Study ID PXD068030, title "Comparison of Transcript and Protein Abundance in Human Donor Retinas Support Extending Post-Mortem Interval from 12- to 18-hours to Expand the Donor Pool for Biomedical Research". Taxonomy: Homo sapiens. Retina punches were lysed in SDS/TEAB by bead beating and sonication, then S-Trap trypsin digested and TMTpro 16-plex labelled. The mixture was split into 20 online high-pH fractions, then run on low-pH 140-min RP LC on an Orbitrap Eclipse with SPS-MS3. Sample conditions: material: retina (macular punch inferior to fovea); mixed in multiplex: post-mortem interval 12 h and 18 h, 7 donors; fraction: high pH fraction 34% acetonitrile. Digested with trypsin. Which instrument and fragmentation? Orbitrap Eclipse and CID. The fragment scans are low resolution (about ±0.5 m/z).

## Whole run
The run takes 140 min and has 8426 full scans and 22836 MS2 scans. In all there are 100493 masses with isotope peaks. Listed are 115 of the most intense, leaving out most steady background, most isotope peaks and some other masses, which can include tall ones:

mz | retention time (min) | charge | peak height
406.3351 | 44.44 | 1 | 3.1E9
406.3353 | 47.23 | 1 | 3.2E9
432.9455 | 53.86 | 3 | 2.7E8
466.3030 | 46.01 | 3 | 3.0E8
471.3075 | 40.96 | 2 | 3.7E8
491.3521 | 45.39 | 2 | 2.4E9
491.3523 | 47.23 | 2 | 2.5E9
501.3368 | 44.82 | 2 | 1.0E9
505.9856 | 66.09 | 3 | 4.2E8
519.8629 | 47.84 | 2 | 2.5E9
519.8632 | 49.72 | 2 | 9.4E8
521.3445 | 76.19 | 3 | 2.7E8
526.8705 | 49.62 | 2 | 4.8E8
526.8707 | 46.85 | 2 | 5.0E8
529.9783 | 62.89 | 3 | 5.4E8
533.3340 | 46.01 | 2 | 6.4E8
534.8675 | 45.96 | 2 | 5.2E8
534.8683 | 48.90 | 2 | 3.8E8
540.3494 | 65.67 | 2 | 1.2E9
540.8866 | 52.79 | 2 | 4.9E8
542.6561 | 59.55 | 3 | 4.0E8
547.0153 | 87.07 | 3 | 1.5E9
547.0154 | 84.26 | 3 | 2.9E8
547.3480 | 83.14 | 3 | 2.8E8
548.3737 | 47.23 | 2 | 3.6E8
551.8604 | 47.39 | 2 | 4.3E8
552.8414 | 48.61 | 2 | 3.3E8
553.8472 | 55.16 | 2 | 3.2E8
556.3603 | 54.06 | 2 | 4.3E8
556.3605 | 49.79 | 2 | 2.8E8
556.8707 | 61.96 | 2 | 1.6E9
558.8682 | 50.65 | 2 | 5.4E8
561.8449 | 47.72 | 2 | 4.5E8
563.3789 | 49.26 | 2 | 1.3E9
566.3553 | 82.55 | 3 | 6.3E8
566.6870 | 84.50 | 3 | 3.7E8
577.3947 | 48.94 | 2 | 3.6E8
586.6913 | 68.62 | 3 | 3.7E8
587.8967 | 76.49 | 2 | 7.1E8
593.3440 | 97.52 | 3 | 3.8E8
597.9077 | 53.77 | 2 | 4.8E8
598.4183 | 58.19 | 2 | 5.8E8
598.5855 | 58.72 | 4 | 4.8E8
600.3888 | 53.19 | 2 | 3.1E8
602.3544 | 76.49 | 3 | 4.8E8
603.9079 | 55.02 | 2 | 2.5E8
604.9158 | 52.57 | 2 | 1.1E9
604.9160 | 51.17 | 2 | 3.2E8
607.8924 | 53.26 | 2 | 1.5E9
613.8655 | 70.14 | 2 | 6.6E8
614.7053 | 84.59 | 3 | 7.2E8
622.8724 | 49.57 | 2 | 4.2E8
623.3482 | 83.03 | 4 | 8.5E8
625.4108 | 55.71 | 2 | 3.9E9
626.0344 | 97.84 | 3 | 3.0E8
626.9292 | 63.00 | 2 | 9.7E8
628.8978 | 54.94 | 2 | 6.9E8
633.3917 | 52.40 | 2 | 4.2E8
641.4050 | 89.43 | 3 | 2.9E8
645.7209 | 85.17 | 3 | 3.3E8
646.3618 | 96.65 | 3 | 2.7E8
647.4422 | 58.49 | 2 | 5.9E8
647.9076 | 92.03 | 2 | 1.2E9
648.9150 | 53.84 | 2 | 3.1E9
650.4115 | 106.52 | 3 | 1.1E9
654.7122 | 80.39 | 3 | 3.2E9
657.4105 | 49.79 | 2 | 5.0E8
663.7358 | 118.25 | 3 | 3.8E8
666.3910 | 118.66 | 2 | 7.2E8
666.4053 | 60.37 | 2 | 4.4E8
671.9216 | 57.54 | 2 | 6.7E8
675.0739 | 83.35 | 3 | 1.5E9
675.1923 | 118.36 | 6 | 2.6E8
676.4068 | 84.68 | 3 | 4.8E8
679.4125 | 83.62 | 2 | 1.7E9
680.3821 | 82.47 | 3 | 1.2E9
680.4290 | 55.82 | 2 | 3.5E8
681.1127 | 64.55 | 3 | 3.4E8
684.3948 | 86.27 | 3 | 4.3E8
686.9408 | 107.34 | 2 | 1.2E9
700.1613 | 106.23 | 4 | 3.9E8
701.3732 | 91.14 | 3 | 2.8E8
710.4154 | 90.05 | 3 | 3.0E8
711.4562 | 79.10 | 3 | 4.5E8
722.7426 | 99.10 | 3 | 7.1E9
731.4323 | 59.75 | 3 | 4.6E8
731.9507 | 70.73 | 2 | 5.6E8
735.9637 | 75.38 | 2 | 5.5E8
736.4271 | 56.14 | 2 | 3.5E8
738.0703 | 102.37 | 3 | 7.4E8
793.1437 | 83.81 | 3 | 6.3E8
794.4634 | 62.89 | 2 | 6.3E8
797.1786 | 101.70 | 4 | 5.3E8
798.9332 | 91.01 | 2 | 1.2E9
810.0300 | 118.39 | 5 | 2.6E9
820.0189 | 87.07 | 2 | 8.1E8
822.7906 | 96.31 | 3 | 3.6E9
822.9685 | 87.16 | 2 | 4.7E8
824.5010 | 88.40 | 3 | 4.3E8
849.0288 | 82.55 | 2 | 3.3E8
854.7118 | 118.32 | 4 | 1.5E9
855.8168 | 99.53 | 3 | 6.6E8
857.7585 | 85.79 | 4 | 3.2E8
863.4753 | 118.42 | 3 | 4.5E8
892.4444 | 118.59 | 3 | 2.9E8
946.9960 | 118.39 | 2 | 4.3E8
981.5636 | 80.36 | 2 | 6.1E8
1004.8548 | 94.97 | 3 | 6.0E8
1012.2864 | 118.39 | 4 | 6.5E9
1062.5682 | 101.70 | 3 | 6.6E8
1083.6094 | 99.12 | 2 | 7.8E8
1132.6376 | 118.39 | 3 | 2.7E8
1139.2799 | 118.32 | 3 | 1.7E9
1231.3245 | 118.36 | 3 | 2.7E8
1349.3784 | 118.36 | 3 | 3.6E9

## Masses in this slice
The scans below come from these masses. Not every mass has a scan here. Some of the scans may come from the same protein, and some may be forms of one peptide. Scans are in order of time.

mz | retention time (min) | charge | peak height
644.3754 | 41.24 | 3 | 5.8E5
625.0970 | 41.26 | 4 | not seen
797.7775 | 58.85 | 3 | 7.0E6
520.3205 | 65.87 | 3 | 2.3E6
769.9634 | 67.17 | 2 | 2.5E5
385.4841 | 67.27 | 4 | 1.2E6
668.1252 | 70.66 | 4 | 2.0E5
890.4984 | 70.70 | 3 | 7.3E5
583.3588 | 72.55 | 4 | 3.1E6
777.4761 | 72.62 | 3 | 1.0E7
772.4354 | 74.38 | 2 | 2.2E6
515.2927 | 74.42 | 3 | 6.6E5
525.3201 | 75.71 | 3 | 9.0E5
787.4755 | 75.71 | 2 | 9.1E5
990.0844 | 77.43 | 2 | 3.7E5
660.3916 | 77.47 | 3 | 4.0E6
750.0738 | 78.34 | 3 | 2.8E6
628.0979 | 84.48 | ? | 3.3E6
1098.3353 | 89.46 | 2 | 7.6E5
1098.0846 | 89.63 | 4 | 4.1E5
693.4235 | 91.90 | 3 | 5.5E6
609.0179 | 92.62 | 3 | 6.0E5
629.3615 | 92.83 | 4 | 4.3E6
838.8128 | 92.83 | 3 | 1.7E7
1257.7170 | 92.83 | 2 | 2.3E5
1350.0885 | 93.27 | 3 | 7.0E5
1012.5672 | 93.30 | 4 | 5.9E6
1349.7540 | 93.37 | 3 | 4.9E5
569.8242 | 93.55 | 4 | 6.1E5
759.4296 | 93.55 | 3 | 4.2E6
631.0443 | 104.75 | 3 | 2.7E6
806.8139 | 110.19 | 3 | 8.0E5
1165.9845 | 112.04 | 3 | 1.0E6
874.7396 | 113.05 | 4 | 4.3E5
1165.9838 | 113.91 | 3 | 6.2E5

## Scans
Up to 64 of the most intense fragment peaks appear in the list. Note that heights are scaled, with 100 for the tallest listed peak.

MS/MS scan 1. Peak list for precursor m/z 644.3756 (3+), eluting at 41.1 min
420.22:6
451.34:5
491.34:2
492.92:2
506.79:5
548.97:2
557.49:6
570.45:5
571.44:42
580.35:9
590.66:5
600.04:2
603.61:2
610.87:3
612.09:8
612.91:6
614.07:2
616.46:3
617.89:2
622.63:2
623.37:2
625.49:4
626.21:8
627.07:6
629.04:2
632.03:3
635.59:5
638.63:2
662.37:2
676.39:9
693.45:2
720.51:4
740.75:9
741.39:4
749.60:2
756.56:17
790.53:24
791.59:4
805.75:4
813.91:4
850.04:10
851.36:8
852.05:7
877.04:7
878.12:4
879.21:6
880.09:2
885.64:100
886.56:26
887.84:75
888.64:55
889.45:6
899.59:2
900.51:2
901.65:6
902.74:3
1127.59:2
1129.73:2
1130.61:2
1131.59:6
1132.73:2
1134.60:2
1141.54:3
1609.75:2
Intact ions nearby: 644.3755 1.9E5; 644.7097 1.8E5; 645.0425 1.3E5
Fragment matches: 451.34 y1 | 580.35 y2 | 693.45 y3 | 790.53 y4 | 756.56 y7^2 | 420.22 b1 | 506.79 b3^2 | 1141.54 b4 | 571.44 b4^2 | 740.75 b7^2 | 676.39 b6^2 or y3-17 | 791.59 y4 M+1
Best match: (tmtpro)-DK(tmtpro)C(cam)EPLEK(tmtpro)
How sure: secure, 99%
Source protein: Alpha-1-acid glycoprotein 2 (ORM2, P19652) (or a close relative)

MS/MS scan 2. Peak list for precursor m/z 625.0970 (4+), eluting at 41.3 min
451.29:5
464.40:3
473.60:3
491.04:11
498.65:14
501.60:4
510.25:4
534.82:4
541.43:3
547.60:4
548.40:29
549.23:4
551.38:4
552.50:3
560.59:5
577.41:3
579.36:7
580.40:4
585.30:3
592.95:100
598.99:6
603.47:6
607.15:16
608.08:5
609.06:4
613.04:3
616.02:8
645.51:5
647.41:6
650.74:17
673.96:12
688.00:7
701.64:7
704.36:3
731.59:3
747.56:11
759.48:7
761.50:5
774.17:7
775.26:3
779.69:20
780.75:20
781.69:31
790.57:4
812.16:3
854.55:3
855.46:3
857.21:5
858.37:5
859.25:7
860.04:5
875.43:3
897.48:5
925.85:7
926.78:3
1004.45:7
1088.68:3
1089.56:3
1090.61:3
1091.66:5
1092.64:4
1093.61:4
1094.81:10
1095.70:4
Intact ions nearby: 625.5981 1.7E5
Fragment matches: 451.29 y1 | 491.04 y3^2 | 673.96 y7^2 | 747.56 y8^2 | 498.65 y8^3 | 647.41 b3 | 704.36 b4 | 761.50 b5 | 875.43 b7 | 1004.45 b8 | 592.95 y12-18^3 | 548.40 y2 or b2 | 650.74 y14^3 or b14^3
Best match: (tmtpro)-DQVGGGGEFGGHDK(tmtpro)PK(tmtpro)
How sure: secure, 99%
Source protein: Vesicular inhibitory amino acid transporter (SLC32A1, Q9H598)

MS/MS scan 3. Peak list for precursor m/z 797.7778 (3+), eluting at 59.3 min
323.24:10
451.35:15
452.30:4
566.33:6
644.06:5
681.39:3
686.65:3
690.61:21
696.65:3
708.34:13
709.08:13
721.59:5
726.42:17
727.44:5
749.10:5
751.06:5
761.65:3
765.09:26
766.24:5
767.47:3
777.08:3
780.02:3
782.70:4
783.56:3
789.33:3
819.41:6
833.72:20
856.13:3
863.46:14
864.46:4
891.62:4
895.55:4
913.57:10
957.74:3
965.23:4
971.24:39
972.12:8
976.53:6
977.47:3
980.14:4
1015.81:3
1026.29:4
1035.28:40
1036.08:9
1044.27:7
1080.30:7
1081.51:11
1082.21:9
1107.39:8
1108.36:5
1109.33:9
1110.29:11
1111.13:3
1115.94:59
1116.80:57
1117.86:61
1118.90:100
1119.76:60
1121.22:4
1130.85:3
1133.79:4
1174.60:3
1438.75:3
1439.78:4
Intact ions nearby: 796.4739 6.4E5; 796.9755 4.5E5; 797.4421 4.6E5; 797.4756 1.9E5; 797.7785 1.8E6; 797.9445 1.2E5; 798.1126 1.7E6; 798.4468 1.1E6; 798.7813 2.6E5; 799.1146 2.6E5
Fragment matches: no ion series assigned
Best match: unknown

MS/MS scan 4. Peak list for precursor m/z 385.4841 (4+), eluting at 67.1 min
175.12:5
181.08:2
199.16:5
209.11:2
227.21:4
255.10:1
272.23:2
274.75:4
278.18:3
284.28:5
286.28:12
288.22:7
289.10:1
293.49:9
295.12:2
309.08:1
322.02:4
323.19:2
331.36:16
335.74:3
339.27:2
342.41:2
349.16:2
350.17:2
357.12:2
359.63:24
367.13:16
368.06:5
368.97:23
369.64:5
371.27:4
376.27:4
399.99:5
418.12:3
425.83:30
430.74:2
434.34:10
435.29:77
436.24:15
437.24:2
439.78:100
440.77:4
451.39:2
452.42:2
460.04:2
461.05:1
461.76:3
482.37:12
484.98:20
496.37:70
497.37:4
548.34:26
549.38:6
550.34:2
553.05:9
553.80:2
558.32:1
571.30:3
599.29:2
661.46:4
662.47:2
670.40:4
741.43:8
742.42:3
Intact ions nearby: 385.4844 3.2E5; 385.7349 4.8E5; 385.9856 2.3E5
Fragment matches: 175.12 y1 | 288.22 y2 | 435.29 y3 | 548.34 y4 | 661.46 y5 | 331.36 y5^2 | 484.98 y8^2 | 434.34 b1 | 571.30 b2 | 286.28 b2^2 | 670.40 b3 | 335.74 b3^2 | 741.43 b4 | 371.27 b4^2 | 439.78 b5^2 | 293.49 b5^3 | 496.37 b6^2 | 553.05 b7^2 | 368.97 b7^3 | 436.24 y3 M+1 | 549.38 y4 M+1 | 662.47 y5 M+1 | 742.42 b4 M+1
Best match: (tmtpro)-EHVAHLLFLR
How sure: secure, 99%
Source protein: Alpha-1-acid glycoprotein 2 (ORM2, P19652)

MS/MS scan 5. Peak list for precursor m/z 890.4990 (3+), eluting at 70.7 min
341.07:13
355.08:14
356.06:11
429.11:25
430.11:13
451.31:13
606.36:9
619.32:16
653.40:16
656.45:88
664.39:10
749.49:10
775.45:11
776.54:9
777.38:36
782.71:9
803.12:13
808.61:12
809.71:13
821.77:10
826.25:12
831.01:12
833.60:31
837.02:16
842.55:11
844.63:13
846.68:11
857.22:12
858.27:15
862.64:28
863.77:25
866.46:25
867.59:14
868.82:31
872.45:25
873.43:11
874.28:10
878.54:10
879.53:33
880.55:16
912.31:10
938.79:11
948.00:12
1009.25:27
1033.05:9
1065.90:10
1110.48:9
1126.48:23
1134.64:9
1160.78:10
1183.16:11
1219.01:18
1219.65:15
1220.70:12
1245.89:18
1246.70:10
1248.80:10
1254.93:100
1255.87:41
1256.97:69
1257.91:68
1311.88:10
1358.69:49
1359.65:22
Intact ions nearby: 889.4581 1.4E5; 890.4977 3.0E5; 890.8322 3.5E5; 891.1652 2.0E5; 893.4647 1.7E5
Fragment matches: 451.31 y1 | 653.40 y3 | 879.53 y5 | 1311.88 y6 | 656.45 y6^2 | 749.49 y8^2 | 831.01 y9^2 | 948.00 y11^2 | 1033.05 y13^2 | 1126.48 y14^2 | 775.45 b4 | 1358.69 b9 | 1009.25 b12^2 | 880.55 y5 M+1 | 1359.65 b9 M+1
Best match: (tmtpro)-NWGLSFYADK(tmtpro)PETTK(tmtpro)
How sure: secure, 99%
Source protein: Alpha-1-acid glycoprotein 2 (ORM2, P19652)

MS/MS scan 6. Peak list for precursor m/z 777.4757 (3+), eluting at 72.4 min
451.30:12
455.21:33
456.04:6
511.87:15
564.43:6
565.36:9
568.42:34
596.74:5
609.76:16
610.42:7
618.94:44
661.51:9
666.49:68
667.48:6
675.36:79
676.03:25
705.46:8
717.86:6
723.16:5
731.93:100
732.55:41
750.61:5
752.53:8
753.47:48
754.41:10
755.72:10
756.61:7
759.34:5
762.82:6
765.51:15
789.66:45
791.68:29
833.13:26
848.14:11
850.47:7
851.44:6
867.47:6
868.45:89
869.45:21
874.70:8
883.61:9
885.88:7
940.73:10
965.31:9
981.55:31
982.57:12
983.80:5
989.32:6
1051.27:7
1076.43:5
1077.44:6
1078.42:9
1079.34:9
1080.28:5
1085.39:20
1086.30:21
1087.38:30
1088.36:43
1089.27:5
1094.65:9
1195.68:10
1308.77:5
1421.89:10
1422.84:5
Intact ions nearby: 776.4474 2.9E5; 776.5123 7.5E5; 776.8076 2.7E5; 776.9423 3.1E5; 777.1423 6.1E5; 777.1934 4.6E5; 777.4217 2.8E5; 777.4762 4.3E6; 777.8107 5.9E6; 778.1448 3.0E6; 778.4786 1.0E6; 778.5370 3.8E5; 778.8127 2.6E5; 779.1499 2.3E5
Fragment matches: 451.30 y1 | 565.36 y2 | 666.49 y3 | 753.47 y4 | 868.45 y5 | 981.55 y6 | 1094.65 y7 | 1195.68 y8 | 1308.77 y9 | 1421.89 y10 | 455.21 b3^2 | 511.87 b4^2 | 568.42 b5^2 | 618.94 b6^2 | 675.36 b7^2 | 731.93 b8^2 | 789.66 b9^2 | 833.13 b10^2 | 883.61 b11^2 | 940.73 b12^2 | 850.47 y5-18 | 723.16 b8-18^2 | 874.70 b11-18^2 | 667.48 y3 M+1 | 754.41 y4 M+1 | 869.45 y5 M+1 | 982.57 y6 M+1 | 1422.84 y10 M+1
Best match: (tmtpro)-K(tmtpro)GDILTLLN(deam)STNK(tmtpro)
How sure: secure, 99%
Source protein: Spectrin alpha chain, non-erythrocytic 1 (SPTAN1, Q13813)

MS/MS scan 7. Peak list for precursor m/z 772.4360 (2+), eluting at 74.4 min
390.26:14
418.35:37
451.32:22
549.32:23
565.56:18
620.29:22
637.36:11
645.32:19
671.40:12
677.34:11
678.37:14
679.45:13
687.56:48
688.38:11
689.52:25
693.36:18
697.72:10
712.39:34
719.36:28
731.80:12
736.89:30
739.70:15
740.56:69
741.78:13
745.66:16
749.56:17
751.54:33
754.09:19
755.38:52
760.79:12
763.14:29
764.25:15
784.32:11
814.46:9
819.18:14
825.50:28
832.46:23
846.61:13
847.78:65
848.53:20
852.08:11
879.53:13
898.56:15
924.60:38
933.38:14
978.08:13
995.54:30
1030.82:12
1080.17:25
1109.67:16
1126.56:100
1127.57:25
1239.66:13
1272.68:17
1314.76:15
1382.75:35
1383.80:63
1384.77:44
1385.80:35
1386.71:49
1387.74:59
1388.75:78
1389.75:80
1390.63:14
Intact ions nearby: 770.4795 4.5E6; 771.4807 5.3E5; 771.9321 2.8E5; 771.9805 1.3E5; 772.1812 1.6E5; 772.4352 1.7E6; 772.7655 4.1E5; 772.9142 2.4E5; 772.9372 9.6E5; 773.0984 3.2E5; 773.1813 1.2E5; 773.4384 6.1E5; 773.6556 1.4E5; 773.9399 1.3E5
Fragment matches: 620.29 y5 | 719.36 y6 | 832.46 y7 | 995.54 y8 | 1126.56 y9 | 418.35 b1 | 549.32 b2 | 712.39 b3 | 825.50 b4 | 924.60 b5 | 1109.67 b7 | 1272.68 b8 | 390.26 a1 | 1127.57 y9 M+1
Best match: (tmtpro)-IMYIVGQYPR
How sure: secure, 99%
Source protein: Exportin-1 (XPO1, O14980)

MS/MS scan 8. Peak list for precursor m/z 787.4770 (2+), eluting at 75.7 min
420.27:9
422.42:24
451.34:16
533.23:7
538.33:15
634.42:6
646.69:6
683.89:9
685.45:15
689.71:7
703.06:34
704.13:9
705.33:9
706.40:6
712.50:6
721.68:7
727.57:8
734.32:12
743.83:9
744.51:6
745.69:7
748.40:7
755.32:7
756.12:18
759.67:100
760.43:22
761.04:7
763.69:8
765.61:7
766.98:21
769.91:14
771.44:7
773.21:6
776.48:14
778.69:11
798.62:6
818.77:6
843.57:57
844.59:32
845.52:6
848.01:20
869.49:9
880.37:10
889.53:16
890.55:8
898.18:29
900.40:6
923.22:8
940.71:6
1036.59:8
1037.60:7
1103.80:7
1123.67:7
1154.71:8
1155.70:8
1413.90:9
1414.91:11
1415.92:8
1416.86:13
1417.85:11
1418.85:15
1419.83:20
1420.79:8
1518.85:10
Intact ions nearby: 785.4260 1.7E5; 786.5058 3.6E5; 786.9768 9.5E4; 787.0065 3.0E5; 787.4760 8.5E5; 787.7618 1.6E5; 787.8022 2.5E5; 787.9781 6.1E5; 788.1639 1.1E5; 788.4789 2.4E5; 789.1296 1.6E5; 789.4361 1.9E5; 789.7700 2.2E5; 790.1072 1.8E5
Fragment matches: 451.34 y1 | 538.33 y2 | 685.45 y3 | 798.62 y4 | 869.49 y5 | 940.71 y6 | 1154.71 y8 | 420.27 b1 | 533.23 b2 | 634.42 b3 | 705.33 b4 | 776.48 b5 | 889.53 b6 | 1036.59 b7 | 1123.67 b8 | 748.40 a5 | 778.69 prec-18^2 | 890.55 b6 M+1
Best match: (tmtpro)-DITAALFSK(tmtpro)
How sure: secure, 99%
Source protein: WD and tetratricopeptide repeats protein 1 (WDTC1, Q8N5D0)

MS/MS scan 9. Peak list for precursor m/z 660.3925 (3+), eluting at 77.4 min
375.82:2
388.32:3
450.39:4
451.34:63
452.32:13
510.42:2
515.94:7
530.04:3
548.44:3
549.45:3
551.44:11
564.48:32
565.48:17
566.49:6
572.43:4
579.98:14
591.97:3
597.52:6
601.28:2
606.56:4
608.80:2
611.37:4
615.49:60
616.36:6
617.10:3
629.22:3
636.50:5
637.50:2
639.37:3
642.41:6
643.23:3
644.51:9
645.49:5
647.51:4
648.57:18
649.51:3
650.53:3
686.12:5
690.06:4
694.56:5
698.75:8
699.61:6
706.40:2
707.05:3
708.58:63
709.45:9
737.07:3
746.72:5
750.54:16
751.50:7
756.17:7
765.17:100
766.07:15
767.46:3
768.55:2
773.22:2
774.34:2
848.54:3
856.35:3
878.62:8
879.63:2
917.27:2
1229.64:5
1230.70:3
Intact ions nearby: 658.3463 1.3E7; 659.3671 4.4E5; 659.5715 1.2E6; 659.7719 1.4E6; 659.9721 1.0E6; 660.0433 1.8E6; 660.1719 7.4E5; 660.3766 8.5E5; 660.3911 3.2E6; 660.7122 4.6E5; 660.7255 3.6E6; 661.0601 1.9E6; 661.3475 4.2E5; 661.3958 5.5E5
Fragment matches: 451.34 y1 | 564.48 y2 | 750.54 y3 | 878.62 y5 | 647.51 y10^2 | 572.43 b3 | 551.44 b10^2 | 579.98 b11^2 | 1229.64 b12 | 615.49 b12^2 | 708.58 b13^2 | 765.17 b14^2 | 452.32 y1 M+1 | 751.50 y3 M+1 | 879.63 y5 M+1 | 1230.70 b12 M+1
Best match: (tmtpro)-PGLGGSSGLAGAWLK(tmtpro)
How sure: secure, 99%
Source protein: Methylated-DNA--protein-cysteine methyltransferase (MGMT, P16455)

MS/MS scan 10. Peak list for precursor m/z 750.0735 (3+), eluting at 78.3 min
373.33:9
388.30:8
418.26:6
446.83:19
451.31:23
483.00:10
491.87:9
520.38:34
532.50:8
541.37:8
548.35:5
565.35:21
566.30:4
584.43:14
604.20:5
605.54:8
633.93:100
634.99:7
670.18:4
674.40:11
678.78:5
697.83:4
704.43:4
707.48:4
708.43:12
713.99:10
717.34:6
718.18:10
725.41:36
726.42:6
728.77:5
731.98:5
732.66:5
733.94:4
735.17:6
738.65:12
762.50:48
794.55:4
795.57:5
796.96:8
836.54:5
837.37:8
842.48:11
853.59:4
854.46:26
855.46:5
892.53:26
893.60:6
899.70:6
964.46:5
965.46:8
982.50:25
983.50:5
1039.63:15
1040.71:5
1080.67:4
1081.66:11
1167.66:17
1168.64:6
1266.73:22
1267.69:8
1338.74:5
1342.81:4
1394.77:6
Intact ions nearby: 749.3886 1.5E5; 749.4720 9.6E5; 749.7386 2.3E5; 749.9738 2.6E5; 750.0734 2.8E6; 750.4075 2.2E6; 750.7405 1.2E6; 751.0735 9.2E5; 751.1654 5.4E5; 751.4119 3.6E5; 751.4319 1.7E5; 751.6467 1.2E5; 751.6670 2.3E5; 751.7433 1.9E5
Fragment matches: 451.31 y1 | 565.35 y2 | 725.41 y3 | 854.46 y4 | 982.50 y5 | 491.87 y5^2 | 1081.66 y6 | 541.37 y6^2 | 605.54 y7^2 | 678.78 y8^2 | 674.40 b4 | 373.33 b5^2 | 892.53 b6 | 446.83 b6^2 | 1039.63 b7 | 520.38 b7^2 | 1167.66 b8 | 584.43 b8^2 | 1266.73 b9 | 633.93 b9^2 | 1394.77 b10 | 697.83 b10^2 | 762.50 b11^2 | 842.48 b12^2 | 548.35 y2-17 | 707.48 y3-18 | 708.43 y3-17 | 837.37 y4-17 | 964.46 y5-18 | 965.46 y5-17 | 1338.74 y8-18 | 566.30 y2 M+1 | 726.42 y3 M+1 | 855.46 y4 M+1 | 893.60 b6 M+1 | 983.50 y5 M+1 | 1040.71 b7 M+1 | 1168.64 b8 M+1 | 1267.69 b9 M+1
Best match: (tmtpro)-AGLQAFFQVQEC(cam)NK(tmtpro)
How sure: secure, 99%
Source protein: Ceruloplasmin (CP, P00450)

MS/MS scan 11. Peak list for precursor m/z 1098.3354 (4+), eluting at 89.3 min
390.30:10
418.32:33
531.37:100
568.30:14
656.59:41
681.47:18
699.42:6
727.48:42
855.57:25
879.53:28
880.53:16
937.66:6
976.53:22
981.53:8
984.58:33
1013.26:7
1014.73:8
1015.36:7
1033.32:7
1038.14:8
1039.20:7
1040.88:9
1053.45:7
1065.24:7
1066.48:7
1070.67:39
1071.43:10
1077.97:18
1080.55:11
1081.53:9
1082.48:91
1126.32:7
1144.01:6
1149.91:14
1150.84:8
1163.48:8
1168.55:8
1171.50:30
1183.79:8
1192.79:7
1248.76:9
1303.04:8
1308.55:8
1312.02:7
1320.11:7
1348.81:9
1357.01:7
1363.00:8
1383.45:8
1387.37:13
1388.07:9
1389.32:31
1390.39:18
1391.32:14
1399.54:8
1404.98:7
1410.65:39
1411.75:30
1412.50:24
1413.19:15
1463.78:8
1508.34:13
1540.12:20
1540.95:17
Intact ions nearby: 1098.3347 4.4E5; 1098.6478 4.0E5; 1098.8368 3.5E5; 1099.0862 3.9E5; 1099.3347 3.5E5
Fragment matches: 879.53 y5 | 1312.02 y6 | 656.59 y6^2 | 1033.32 y13^2 | 1126.32 y14^2 | 1399.54 y16^2 | 976.53 y17^3 | 1014.73 y18^3 | 1348.81 b9 | 1013.26 b12^2 | 1163.48 b14^2 | 1540.12 b21^2 | 880.53 y5 M+1
Best match: (tmtpro)-TLM(ox)FGSYLDDEK(tmtpro)NWGLSFYADK(tmtpro)PETTK(tmtpro) picked at isotope +1
How sure: outside chance, 30%
Other candidates: (tmtpro)-TLM(ox)FGSYLDDEK(tmtpro)N(deam)WGLSFYADK(tmtpro)PETTK(tmtpro) - outside chance, 25%
A deamidated peptide is hard to tell from a heavier isotope of the unmodified one.
Source protein: Alpha-1-acid glycoprotein 2 (ORM2, P19652), if the peptide is right

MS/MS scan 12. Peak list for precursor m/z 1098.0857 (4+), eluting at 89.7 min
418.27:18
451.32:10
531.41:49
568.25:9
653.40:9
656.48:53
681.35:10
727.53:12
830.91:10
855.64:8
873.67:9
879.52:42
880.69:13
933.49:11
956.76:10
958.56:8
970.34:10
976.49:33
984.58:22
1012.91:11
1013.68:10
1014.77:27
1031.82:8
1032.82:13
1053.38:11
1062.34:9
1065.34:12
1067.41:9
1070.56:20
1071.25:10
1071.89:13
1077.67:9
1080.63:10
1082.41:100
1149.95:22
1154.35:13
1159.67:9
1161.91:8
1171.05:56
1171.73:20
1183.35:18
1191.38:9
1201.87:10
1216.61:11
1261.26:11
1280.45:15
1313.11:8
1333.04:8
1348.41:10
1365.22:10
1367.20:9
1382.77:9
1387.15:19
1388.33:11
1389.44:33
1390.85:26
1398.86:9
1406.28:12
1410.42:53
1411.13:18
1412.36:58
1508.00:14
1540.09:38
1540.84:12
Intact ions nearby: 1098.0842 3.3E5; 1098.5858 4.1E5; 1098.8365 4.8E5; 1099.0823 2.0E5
Compared with scan 5, this peptide measures about 1719.84 Da heavier. Recurring here: scan 5's y1, y3, y5 and y6^2.
Fragment matches: 451.32 y1 | 653.40 y3 | 879.52 y5 | 656.48 y6^2 | 1183.35 y15^2 | 933.49 y16^3 | 976.49 y17^3 | 1014.77 y18^3 | 1365.22 b18^2 | 1540.09 b21^2 | 1171.05 b22^3 | 880.69 y5 M+1
Best match: (tmtpro)-TLM(ox)FGSYLDDEK(tmtpro)NWGLSFYADK(tmtpro)PETTK(tmtpro)
How sure: secure, 98%
Source protein: Alpha-1-acid glycoprotein 2 (ORM2, P19652)

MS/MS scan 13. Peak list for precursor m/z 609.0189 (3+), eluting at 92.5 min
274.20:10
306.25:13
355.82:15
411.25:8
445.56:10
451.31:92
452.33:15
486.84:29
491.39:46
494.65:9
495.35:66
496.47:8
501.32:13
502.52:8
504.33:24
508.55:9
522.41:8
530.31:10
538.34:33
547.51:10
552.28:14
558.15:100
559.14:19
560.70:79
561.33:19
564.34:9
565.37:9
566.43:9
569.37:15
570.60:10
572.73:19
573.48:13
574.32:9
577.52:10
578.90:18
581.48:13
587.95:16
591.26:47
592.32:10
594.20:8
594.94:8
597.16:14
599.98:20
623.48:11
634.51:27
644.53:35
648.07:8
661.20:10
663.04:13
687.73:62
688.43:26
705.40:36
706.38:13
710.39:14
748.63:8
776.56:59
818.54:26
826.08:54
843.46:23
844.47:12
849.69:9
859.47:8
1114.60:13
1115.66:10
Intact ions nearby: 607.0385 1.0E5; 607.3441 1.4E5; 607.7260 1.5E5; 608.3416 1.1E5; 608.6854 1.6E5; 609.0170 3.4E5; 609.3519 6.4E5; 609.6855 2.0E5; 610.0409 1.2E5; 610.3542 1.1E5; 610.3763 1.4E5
Fragment matches: 274.20 y2 | 501.32 y4 | 558.15 y5 | 705.40 y6 | 818.54 y7 | 594.20 b3 | 411.25 b5^2 | 504.33 b7^2 | 560.70 b8^2 | 634.51 b9^2 | 663.04 b10^2 | 776.56 b12^2 | 826.08 b13^2 | 495.35 a2 or b7-18^2 | 559.14 y5 M+1 | 706.38 y6 M+1
Best match: (tmtpro)-SMANLSVLFGQVVR
How sure: secure, 99%
Source protein: Mitochondrial potassium channel ATP-binding subunit (ABCB8, Q9NUT2)

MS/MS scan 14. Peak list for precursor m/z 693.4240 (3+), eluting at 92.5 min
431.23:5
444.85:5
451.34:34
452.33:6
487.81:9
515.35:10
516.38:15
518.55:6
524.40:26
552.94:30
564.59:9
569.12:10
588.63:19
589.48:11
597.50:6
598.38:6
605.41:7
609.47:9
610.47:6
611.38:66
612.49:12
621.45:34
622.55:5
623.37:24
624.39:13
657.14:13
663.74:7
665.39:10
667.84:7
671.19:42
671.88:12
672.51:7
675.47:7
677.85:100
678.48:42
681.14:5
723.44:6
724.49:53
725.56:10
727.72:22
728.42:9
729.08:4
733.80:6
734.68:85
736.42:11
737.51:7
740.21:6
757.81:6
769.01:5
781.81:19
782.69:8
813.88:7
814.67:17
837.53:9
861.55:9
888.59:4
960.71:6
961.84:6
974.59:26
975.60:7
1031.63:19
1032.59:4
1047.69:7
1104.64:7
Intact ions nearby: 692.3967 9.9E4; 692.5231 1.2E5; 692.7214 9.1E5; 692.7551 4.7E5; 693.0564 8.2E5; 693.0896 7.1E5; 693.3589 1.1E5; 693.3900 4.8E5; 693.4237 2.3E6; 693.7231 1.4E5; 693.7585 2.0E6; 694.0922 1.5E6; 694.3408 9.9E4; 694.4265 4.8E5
Fragment matches: 451.34 y1 | 611.38 y2 | 724.49 y3 | 837.53 y4 | 1047.69 y6 | 524.40 y6^2 | 1104.64 y7 | 552.94 y7^2 | 609.47 y8^2 | 861.55 b6 | 974.59 b7 | 487.81 b7^2 | 1031.63 b8 | 516.38 b8^2 | 621.45 b10^2 | 677.85 b11^2 | 734.68 b12^2 | 814.67 b13^2 | 515.35 b2-18 | 452.33 y1 M+1 | 612.49 y2 M+1 | 725.56 y3 M+1 | 975.60 b7 M+1 | 1032.59 b8 M+1
Best match: (tmtpro)-DIASGLIGPLIIC(cam)K(tmtpro)
How sure: secure, 99%
Source protein: Ceruloplasmin (CP, P00450)

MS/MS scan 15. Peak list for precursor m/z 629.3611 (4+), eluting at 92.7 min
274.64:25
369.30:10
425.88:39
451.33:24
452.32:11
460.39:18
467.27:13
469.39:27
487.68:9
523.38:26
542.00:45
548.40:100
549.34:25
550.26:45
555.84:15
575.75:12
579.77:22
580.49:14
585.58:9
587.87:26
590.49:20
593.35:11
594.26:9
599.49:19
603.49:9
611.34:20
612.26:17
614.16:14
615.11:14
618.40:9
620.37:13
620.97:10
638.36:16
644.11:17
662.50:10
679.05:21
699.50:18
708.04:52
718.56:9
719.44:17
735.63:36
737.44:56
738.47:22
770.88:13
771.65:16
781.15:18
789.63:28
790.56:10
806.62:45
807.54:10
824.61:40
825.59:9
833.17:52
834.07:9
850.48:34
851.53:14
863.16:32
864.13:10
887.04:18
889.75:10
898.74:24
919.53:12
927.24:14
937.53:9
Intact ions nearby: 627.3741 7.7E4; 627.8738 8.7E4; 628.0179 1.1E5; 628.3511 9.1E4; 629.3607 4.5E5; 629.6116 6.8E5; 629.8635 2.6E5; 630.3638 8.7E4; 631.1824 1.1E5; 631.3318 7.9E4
Fragment matches: 451.33 y1 | 548.40 y2 | 662.50 y3 | 719.44 y4 | 644.11 y10^2 | 708.04 y11^2 | 789.63 y12^2 | 833.17 y13^2 | 638.36 b3 | 737.44 b4 | 850.48 b5 | 937.53 b6 | 679.05 b9^2 | 735.63 b10^2 | 770.88 b11^2 | 806.62 b12^2 | 863.16 b13^2 | 898.74 b14^2 | 927.24 b15^2 | 620.37 b3-18 | 919.53 b6-18 | 889.75 y14^2 or b14-18^2 | 549.34 y2 M+1 | 738.47 b4 M+1 | 851.53 b5 M+1
Best match: (tmtpro)-FGEVISYQQLAALAGNPK(tmtpro)
How sure: secure, 99%
Source protein: Methylated-DNA--protein-cysteine methyltransferase (MGMT, P16455)

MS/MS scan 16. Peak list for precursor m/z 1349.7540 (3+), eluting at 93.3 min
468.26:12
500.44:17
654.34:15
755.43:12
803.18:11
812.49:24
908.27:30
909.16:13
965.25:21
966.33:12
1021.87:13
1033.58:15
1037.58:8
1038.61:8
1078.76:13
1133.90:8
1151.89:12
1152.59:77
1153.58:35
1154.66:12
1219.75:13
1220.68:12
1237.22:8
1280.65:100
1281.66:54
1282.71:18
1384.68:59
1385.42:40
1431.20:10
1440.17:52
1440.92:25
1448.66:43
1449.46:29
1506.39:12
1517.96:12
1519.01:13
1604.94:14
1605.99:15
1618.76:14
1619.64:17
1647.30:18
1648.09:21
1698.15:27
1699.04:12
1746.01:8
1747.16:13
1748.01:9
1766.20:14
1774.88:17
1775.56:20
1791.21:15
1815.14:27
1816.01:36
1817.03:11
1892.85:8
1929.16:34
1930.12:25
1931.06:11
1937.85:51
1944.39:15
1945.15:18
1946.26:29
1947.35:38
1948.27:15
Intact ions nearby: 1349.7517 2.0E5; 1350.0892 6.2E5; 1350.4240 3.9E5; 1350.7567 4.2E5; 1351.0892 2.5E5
Fragment matches: 500.44 y4 | 1033.58 y6 | 1219.75 y8 | 1517.96 y11 | 1604.94 y12 | 803.18 y12^2 | 1815.14 y14 | 908.27 y14^2 | 1929.16 y15 | 965.25 y15^2 | 1021.87 y16^2 | 1151.89 y18^2 | 1237.22 y20^2 | 1384.68 y23^2 | 1448.66 y24^2 | 1618.76 y28^2 | 1647.30 y29^2 | 1747.16 y31^2 | 468.26 b1 | 654.34 b3 | 755.43 b4 | 812.49 b5 | 1037.58 b8 | 1152.59 b9 | 1280.65 b10 | 1746.01 b15 | 1892.85 b16 | 1774.88 b29^2 | 1153.58 b9 M+1 | 1220.68 y8 M+1 | 1281.66 b10 M+1 | 1519.01 y11 M+1 | 1605.99 y12 M+1 | 1816.01 y14 M+1 | 1930.12 y15 M+1
Best match: (tmtpro)-YSVTGPGADQPPTGIFIINPISGQLSVTK(tmtpro)PLDR
How sure: secure, 99%
Source protein: Cadherin-2 (CDH2, P19022)

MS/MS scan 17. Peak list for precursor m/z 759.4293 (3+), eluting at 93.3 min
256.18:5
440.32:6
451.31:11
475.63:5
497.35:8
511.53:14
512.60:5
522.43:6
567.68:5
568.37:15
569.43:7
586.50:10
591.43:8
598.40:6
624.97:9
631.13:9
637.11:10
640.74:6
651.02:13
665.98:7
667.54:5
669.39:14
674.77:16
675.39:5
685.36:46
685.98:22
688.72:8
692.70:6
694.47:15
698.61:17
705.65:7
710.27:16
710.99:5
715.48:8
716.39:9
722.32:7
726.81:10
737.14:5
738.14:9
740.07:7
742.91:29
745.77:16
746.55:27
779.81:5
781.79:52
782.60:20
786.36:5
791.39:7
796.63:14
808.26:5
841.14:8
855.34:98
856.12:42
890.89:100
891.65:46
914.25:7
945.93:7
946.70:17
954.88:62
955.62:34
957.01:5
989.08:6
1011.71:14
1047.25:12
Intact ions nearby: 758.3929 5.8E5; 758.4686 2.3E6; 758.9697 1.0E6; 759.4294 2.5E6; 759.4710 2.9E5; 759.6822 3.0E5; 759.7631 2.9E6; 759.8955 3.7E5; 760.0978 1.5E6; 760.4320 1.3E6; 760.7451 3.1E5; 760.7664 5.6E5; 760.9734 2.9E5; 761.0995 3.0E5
Fragment matches: 451.31 y1 | 522.43 y2 | 685.36 y3 | 440.32 y5^2 | 511.53 y7^2 | 688.72 y10^2 | 745.77 y11^2 | 781.79 y12^2 | 855.34 y13^2 | 890.89 y14^2 | 954.88 y15^2 | 674.77 y16^3 | 256.18 b3 | 497.35 b5 | 568.37 b6 | 715.48 b7 | 786.36 b8 | 796.63 b16^2 | 569.43 b6 M+1
Best match: IAALQAFADQLIAAGHYAK(tmtpro)
How sure: secure, 99%
Source protein: Spectrin alpha chain, non-erythrocytic 1 (SPTAN1, Q13813)

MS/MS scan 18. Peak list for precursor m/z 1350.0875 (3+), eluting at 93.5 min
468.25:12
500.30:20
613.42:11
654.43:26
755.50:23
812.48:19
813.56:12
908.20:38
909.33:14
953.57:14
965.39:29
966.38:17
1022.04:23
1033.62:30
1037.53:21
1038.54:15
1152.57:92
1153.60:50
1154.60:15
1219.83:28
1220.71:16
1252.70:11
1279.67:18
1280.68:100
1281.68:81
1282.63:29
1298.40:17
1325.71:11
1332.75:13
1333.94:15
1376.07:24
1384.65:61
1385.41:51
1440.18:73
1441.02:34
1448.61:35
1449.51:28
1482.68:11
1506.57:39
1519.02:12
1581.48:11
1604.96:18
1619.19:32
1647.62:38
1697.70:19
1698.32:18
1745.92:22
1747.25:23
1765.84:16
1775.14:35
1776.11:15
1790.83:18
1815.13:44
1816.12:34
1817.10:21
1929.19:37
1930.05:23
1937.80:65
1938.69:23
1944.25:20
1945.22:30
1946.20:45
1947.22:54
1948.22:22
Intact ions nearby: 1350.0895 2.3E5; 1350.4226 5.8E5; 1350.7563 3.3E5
Against scan 16, this peptide measures about 1.00 Da heavier. Shared peaks include scan 16's y12, y14, y14^2, y16^2, y23^2, y24^2, y28^2 and y29^2.
Fragment matches: 500.30 y4 | 1033.62 y6 | 1219.83 y8 | 1332.75 y9 | 1604.96 y12 | 1815.13 y14 | 908.20 y14^2 | 1022.04 y16^2 | 1384.65 y23^2 | 1448.61 y24^2 | 1506.57 y25^2 | 1619.19 y28^2 | 1647.62 y29^2 | 1698.32 y30^2 | 1790.83 y32^2 | 468.25 b1 | 654.43 b3 | 755.50 b4 | 812.48 b5 | 1037.53 b8 | 1152.57 b9 | 1280.68 b10 | 1745.92 b15 | 1775.14 b29^2 | 1937.80 b32^2 | 1376.07 y23-18^2 | 1252.70 a10 | 813.56 b5 M+1 | 1038.54 b8 M+1 | 1153.60 b9 M+1 | 1220.71 y8 M+1 | 1281.68 b10 M+1 | 1816.12 y14 M+1
Best match: (tmtpro)-YSVTGPGADQPPTGIFIIN(deam)PISGQLSVTK(tmtpro)PLDR
How sure: favoured, 80%
Other candidates: (tmtpro)-YSVTGPGADQPPTGIFIINPISGQLSVTK(tmtpro)PLDR picked at isotope +1 - outside chance, 10%
Source protein: Cadherin-2 (CDH2, P19022)

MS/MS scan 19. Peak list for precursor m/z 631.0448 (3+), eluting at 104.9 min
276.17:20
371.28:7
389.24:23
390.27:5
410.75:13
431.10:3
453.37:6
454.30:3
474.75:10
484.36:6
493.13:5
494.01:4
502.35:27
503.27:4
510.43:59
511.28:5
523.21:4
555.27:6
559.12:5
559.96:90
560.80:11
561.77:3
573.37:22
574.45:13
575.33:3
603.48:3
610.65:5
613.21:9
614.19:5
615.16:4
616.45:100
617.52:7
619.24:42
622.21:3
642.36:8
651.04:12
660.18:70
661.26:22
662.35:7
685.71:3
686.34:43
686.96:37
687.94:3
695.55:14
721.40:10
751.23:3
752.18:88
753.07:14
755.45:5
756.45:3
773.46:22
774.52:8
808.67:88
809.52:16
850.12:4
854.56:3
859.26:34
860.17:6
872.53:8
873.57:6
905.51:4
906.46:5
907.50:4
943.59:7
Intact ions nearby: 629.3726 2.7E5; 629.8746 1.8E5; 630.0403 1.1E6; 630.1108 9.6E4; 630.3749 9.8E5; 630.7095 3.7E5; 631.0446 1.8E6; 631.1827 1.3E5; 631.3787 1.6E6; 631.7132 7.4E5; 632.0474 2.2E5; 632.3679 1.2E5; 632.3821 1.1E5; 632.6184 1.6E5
Fragment matches: 276.17 y2 | 389.24 y3 | 502.35 y4 | 573.37 y5 | 773.46 y7 | 872.53 y8 | 943.59 y9 | 721.40 b4 | 410.75 b5^2 | 474.75 b6^2 | 510.43 b7^2 | 559.96 b8^2 | 616.45 b9^2 | 660.18 b10^2 | 695.55 b11^2 | 752.18 b12^2 | 808.67 b13^2 | 859.26 b14^2 | 371.28 y3-18 | 484.36 y4-18 | 642.36 y6-18 | 755.45 y7-18 | 854.56 y8-18 | 686.34 b11-18^2 | 390.27 y3 M+1 | 503.27 y4 M+1 | 774.52 y7 M+1 | 873.57 y8 M+1
Best match: (tmtpro)-STVEVQAVLSALLTR
How sure: secure, 99%
Source protein: Phosphofurin acidic cluster sorting protein 1 (PACS1, Q6VY07)

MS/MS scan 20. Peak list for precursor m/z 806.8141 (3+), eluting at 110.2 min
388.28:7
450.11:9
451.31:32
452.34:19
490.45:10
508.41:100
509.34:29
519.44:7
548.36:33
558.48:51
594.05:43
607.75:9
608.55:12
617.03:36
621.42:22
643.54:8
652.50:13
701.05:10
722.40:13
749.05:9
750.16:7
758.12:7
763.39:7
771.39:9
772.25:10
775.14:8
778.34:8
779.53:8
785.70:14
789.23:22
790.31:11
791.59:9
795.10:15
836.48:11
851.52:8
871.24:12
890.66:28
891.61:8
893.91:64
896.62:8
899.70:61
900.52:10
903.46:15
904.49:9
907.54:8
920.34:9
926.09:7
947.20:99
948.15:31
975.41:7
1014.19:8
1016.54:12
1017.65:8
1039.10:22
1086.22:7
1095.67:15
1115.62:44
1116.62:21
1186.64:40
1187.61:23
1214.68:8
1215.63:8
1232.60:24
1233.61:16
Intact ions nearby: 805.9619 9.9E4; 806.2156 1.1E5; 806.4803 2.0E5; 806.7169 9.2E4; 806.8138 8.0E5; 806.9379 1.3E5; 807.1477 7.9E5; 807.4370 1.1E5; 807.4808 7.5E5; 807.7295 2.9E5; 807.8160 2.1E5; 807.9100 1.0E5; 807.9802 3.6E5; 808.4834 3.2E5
Fragment matches: 451.31 y1 | 508.41 y2 | 621.42 y3 | 722.40 y4 | 836.48 y5 | 907.54 y6 | 1232.60 y9 | 617.03 y9^2 | 652.50 y10^2 | 903.46 b5 | 1016.54 b6 | 1115.62 b7 | 558.48 b7^2 | 1186.64 b8 | 594.05 b8^2 | 899.70 b14^2 | 1214.68 y9-18 | 1215.63 y9-17 | 643.54 y10-18^2 | 947.20 b15-18^2 | 975.41 b16-18^2 | 509.34 y2 M+1 | 904.49 b5 M+1 | 1017.65 b6 M+1 | 1116.62 b7 M+1 | 1187.61 b8 M+1 | 1233.61 y9 M+1
Best match: (tmtpro)-WADLLLVAPLDANTLGK(tmtpro)
How sure: secure, 99%
Source protein: Phosphopantothenoylcysteine decarboxylase (PPCDC, Q96CD2)

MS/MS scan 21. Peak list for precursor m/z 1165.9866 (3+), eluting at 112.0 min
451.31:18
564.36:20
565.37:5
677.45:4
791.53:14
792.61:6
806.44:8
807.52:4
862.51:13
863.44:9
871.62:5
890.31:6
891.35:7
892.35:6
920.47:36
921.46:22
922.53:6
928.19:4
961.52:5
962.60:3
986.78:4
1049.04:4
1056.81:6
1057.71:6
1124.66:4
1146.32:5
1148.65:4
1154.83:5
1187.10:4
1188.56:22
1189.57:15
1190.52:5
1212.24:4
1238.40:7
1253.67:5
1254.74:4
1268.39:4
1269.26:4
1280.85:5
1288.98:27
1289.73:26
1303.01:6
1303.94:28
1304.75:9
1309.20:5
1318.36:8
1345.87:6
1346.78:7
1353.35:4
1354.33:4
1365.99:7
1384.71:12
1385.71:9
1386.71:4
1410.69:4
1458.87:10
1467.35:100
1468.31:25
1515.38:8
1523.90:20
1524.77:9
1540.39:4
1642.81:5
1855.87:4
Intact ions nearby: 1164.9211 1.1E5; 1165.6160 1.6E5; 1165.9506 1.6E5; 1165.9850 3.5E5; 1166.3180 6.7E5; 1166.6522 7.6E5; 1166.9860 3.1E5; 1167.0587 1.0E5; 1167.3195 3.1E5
Fragment matches: 451.31 y1 | 564.36 y2 | 677.45 y3 | 791.53 y4 | 862.51 y5 | 961.52 y6 | 1124.66 y7 | 1253.67 y8 | 1056.81 y15^2 | 1154.83 y17^2 | 1288.98 y20^2 | 1345.87 y21^2 | 806.44 b5 | 920.47 b6 | 1188.56 b9 | 1384.71 b11 | 871.62 b14^2 | 928.19 b15^2 | 1353.35 b22^2 | 1049.04 b17-18^2 | 565.37 y2 M+1 | 792.61 y4 M+1 | 863.44 y5 M+1 | 921.46 b6 M+1 | 962.60 y6 M+1 | 1189.57 b9 M+1 | 1254.74 y8 M+1 | 1385.71 b11 M+1
Best match: (tmtpro)-ISTSLNPGNPVNN(deam)QIFLQEYVANLLK(tmtpro)
How sure: outside chance, 35%
Other candidates: (tmtpro)-ISTSLNPGNPVN(deam)NQIFLQEYVANLLK(tmtpro) - outside chance, 25%; (tmtpro)-ISTSLNPGN(deam)PVNNQIFLQEYVANLLK(tmtpro) - outside chance, 15%
Positional isomers that this scan does not fully resolve.
Source protein: Exportin-1 (XPO1, O14980), if the peptide is right

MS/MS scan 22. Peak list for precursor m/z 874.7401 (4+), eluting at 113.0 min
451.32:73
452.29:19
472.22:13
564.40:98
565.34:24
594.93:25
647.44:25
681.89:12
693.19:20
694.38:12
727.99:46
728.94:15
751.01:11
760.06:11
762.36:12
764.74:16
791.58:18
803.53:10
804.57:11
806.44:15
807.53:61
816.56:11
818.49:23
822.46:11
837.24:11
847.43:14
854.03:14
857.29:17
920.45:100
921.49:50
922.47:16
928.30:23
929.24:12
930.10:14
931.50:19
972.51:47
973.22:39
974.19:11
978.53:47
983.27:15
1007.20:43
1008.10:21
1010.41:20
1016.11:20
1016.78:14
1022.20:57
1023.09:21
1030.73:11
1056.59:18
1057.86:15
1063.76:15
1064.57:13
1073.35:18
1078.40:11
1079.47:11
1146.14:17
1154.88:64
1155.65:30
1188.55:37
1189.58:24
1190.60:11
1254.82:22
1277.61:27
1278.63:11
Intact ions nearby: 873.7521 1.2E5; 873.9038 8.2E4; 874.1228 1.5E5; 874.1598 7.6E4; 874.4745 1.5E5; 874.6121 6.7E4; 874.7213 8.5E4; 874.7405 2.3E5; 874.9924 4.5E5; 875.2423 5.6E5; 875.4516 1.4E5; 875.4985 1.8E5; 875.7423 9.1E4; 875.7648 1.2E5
Fragment matches: 451.32 y1 | 564.40 y2 | 791.58 y4 | 1154.88 y17^2 | 693.19 b4 | 806.44 b5 | 920.45 b6 | 1188.55 b9 | 807.53 b13^2 | 928.30 b15^2 | 1056.59 y15^2 or b8-18 | 452.29 y1 M+1 | 565.34 y2 M+1 | 921.49 b6 M+1 | 1189.58 b9 M+1
Best match: (tmtpro)-ISTSLNPGNPVNN(deam)QIFLQEYVANLLK(tmtpro)
How sure: uncertain, 45%
Other candidates: (tmtpro)-ISTSLNPGNPVN(deam)NQIFLQEYVANLLK(tmtpro) - outside chance, 25%; (tmtpro)-ISTSLN(deam)PGNPVNNQIFLQEYVANLLK(tmtpro) - outside chance, 5%; (tmtpro)-ISTSLNPGN(deam)PVNNQIFLQEYVANLLK(tmtpro) - outside chance, 5%
Positional isomers that this scan does not fully resolve.
Source protein: Exportin-1 (XPO1, O14980)

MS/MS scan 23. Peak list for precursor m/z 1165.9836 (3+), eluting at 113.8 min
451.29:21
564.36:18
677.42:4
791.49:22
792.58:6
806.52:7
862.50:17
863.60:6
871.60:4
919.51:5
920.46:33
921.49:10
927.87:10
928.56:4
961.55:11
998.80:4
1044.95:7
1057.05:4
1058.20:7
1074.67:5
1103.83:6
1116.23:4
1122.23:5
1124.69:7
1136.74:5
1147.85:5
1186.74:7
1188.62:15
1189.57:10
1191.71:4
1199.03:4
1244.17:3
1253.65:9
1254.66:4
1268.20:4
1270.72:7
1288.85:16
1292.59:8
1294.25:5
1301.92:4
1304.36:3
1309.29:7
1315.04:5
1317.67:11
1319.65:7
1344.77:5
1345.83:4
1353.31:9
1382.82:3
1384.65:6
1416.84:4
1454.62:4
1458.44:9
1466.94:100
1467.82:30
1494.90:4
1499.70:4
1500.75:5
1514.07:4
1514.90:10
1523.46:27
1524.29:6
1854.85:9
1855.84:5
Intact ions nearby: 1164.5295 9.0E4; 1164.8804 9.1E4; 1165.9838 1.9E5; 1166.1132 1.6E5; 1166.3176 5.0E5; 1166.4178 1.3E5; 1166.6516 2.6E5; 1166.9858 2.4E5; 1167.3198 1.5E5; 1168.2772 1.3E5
Fragment matches: 451.29 y1 | 564.36 y2 | 677.42 y3 | 791.49 y4 | 862.50 y5 | 961.55 y6 | 1124.69 y7 | 1253.65 y8 | 1494.90 y10 | 1057.05 y15^2 | 1288.85 y20^2 | 806.52 b5 | 920.46 b6 | 1074.67 b8 | 1188.62 b9 | 1384.65 b11 | 1499.70 b12 | 871.60 b14^2 | 1854.85 b15 | 927.87 b15^2 | 1058.20 b17^2 | 1122.23 b18^2 | 1186.74 b19^2 | 1268.20 b20^2 | 1317.67 b21^2 | 1353.31 b22^2 | 1466.94 b24^2 | 1523.46 b25^2 | 792.58 y4 M+1 | 863.60 y5 M+1 | 921.49 b6 M+1 | 1189.57 b9 M+1 | 1254.66 y8 M+1 | 1855.84 b15 M+1
Best match: (tmtpro)-ISTSLNPGNPVN(deam)NQIFLQEYVANLLK(tmtpro)
How sure: favoured, 65%
Other candidates: (tmtpro)-ISTSLNPGNPVNN(deam)QIFLQEYVANLLK(tmtpro) - outside chance, 15%; (tmtpro)-ISTSLNPGN(deam)PVNNQIFLQEYVANLLK(tmtpro) - outside chance, 10%; (tmtpro)-ISTSLNPGNPVNNQ(deam)IFLQEYVANLLK(tmtpro) - outside chance, 5%
Positional isomers that this scan does not fully resolve.
Source protein: Exportin-1 (XPO1, O14980)

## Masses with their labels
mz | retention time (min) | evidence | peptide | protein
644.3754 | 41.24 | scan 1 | (tmtpro)-DK(tmtpro)C(cam)EPLEK(tmtpro) | ORM2 (or a close relative)
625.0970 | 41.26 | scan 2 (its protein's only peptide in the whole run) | (tmtpro)-DQVGGGGEFGGHDK(tmtpro)PK(tmtpro) | SLC32A1 (rests on one peptide)
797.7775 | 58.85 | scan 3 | no label | -
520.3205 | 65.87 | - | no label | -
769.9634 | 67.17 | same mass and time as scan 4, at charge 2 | (tmtpro)-EHVAHLLFLR | ORM2
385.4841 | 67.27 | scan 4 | (tmtpro)-EHVAHLLFLR | ORM2
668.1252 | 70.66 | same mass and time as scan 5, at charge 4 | (tmtpro)-NWGLSFYADK(tmtpro)PETTK(tmtpro) | ORM2
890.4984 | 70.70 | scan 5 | (tmtpro)-NWGLSFYADK(tmtpro)PETTK(tmtpro) | ORM2
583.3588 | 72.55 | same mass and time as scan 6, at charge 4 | (tmtpro)-K(tmtpro)GDILTLLN(deam)STNK(tmtpro) | SPTAN1
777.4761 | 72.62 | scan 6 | (tmtpro)-K(tmtpro)GDILTLLN(deam)STNK(tmtpro) | SPTAN1
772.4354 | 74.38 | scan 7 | (tmtpro)-IMYIVGQYPR | XPO1
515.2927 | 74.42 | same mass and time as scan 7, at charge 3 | (tmtpro)-IMYIVGQYPR | XPO1
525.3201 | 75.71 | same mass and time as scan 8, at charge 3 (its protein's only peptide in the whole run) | (tmtpro)-DITAALFSK(tmtpro) | WDTC1 (rests on one peptide)
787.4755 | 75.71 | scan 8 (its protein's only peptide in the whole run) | (tmtpro)-DITAALFSK(tmtpro) | WDTC1 (rests on one peptide)
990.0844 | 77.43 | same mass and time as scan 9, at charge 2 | (tmtpro)-PGLGGSSGLAGAWLK(tmtpro) | MGMT
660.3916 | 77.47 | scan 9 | (tmtpro)-PGLGGSSGLAGAWLK(tmtpro) | MGMT
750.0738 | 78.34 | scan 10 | (tmtpro)-AGLQAFFQVQEC(cam)NK(tmtpro) | CP
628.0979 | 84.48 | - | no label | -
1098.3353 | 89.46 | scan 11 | (tmtpro)-TLM(ox)FGSYLDDEK(tmtpro)NWGLSFYADK(tmtpro)PETTK(tmtpro) picked at isotope +1 (only a guess) | ORM2, if the peptide is right
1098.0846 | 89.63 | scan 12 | (tmtpro)-TLM(ox)FGSYLDDEK(tmtpro)NWGLSFYADK(tmtpro)PETTK(tmtpro) | ORM2
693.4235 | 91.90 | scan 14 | (tmtpro)-DIASGLIGPLIIC(cam)K(tmtpro) | CP
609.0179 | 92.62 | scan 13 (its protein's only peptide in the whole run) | (tmtpro)-SMANLSVLFGQVVR | ABCB8 (rests on one peptide)
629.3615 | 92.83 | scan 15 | (tmtpro)-FGEVISYQQLAALAGNPK(tmtpro) | MGMT
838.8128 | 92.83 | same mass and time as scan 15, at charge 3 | (tmtpro)-FGEVISYQQLAALAGNPK(tmtpro) | MGMT
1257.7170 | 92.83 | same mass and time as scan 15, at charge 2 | (tmtpro)-FGEVISYQQLAALAGNPK(tmtpro) | MGMT
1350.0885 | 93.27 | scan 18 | (tmtpro)-YSVTGPGADQPPTGIFIIN(deam)PISGQLSVTK(tmtpro)PLDR (modification uncertain) | CDH2
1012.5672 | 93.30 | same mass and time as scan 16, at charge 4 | (tmtpro)-YSVTGPGADQPPTGIFIINPISGQLSVTK(tmtpro)PLDR | CDH2
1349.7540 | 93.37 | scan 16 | (tmtpro)-YSVTGPGADQPPTGIFIINPISGQLSVTK(tmtpro)PLDR | CDH2
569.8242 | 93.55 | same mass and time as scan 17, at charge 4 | IAALQAFADQLIAAGHYAK(tmtpro) | SPTAN1
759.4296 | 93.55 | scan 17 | IAALQAFADQLIAAGHYAK(tmtpro) | SPTAN1
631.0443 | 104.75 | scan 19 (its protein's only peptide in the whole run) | (tmtpro)-STVEVQAVLSALLTR | PACS1 (rests on one peptide)
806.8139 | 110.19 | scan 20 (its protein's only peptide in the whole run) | (tmtpro)-WADLLLVAPLDANTLGK(tmtpro) | PPCDC (rests on one peptide)
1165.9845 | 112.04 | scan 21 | (tmtpro)-ISTSLNPGNPVNN(deam)QIFLQEYVANLLK(tmtpro) (only a guess) | XPO1, if the peptide is right
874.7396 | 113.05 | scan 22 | (tmtpro)-ISTSLNPGNPVNN(deam)QIFLQEYVANLLK(tmtpro) (site uncertain) | XPO1
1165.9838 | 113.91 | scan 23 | (tmtpro)-ISTSLNPGNPVN(deam)NQIFLQEYVANLLK(tmtpro) (site uncertain) | XPO1

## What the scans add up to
- Scans 1, 4, 5 and 12: 4 peptides of Alpha-1-acid glycoprotein 2 (ORM2, P19652). These scans cover residues 114-123, 127-153 and 181-188 of its 201 residues. 1 of the peptides could also come from a close relative. Scan 11 may belong here too.
- Scans 6 and 17: 2 peptides of Spectrin alpha chain, non-erythrocytic 1 (SPTAN1, Q13813). These scans cover residues 990-1002 and 1501-1519 of its 2472 residues.
- Scans 7, 22 and 23: 2 peptides of Exportin-1 (XPO1, O14980). These scans cover residues 544-553 and 958-983 of its 1071 residues. Scan 21 may belong here too.
- Scans 9 and 15: 2 peptides of Methylated-DNA--protein-cysteine methyltransferase (MGMT, P16455). These scans cover residues 108-125 and 179-193 of its 207 residues.
- Scans 10 and 14: 2 peptides of Ceruloplasmin (CP, P00450). These scans cover residues 188-201 and 346-359 of its 1065 residues.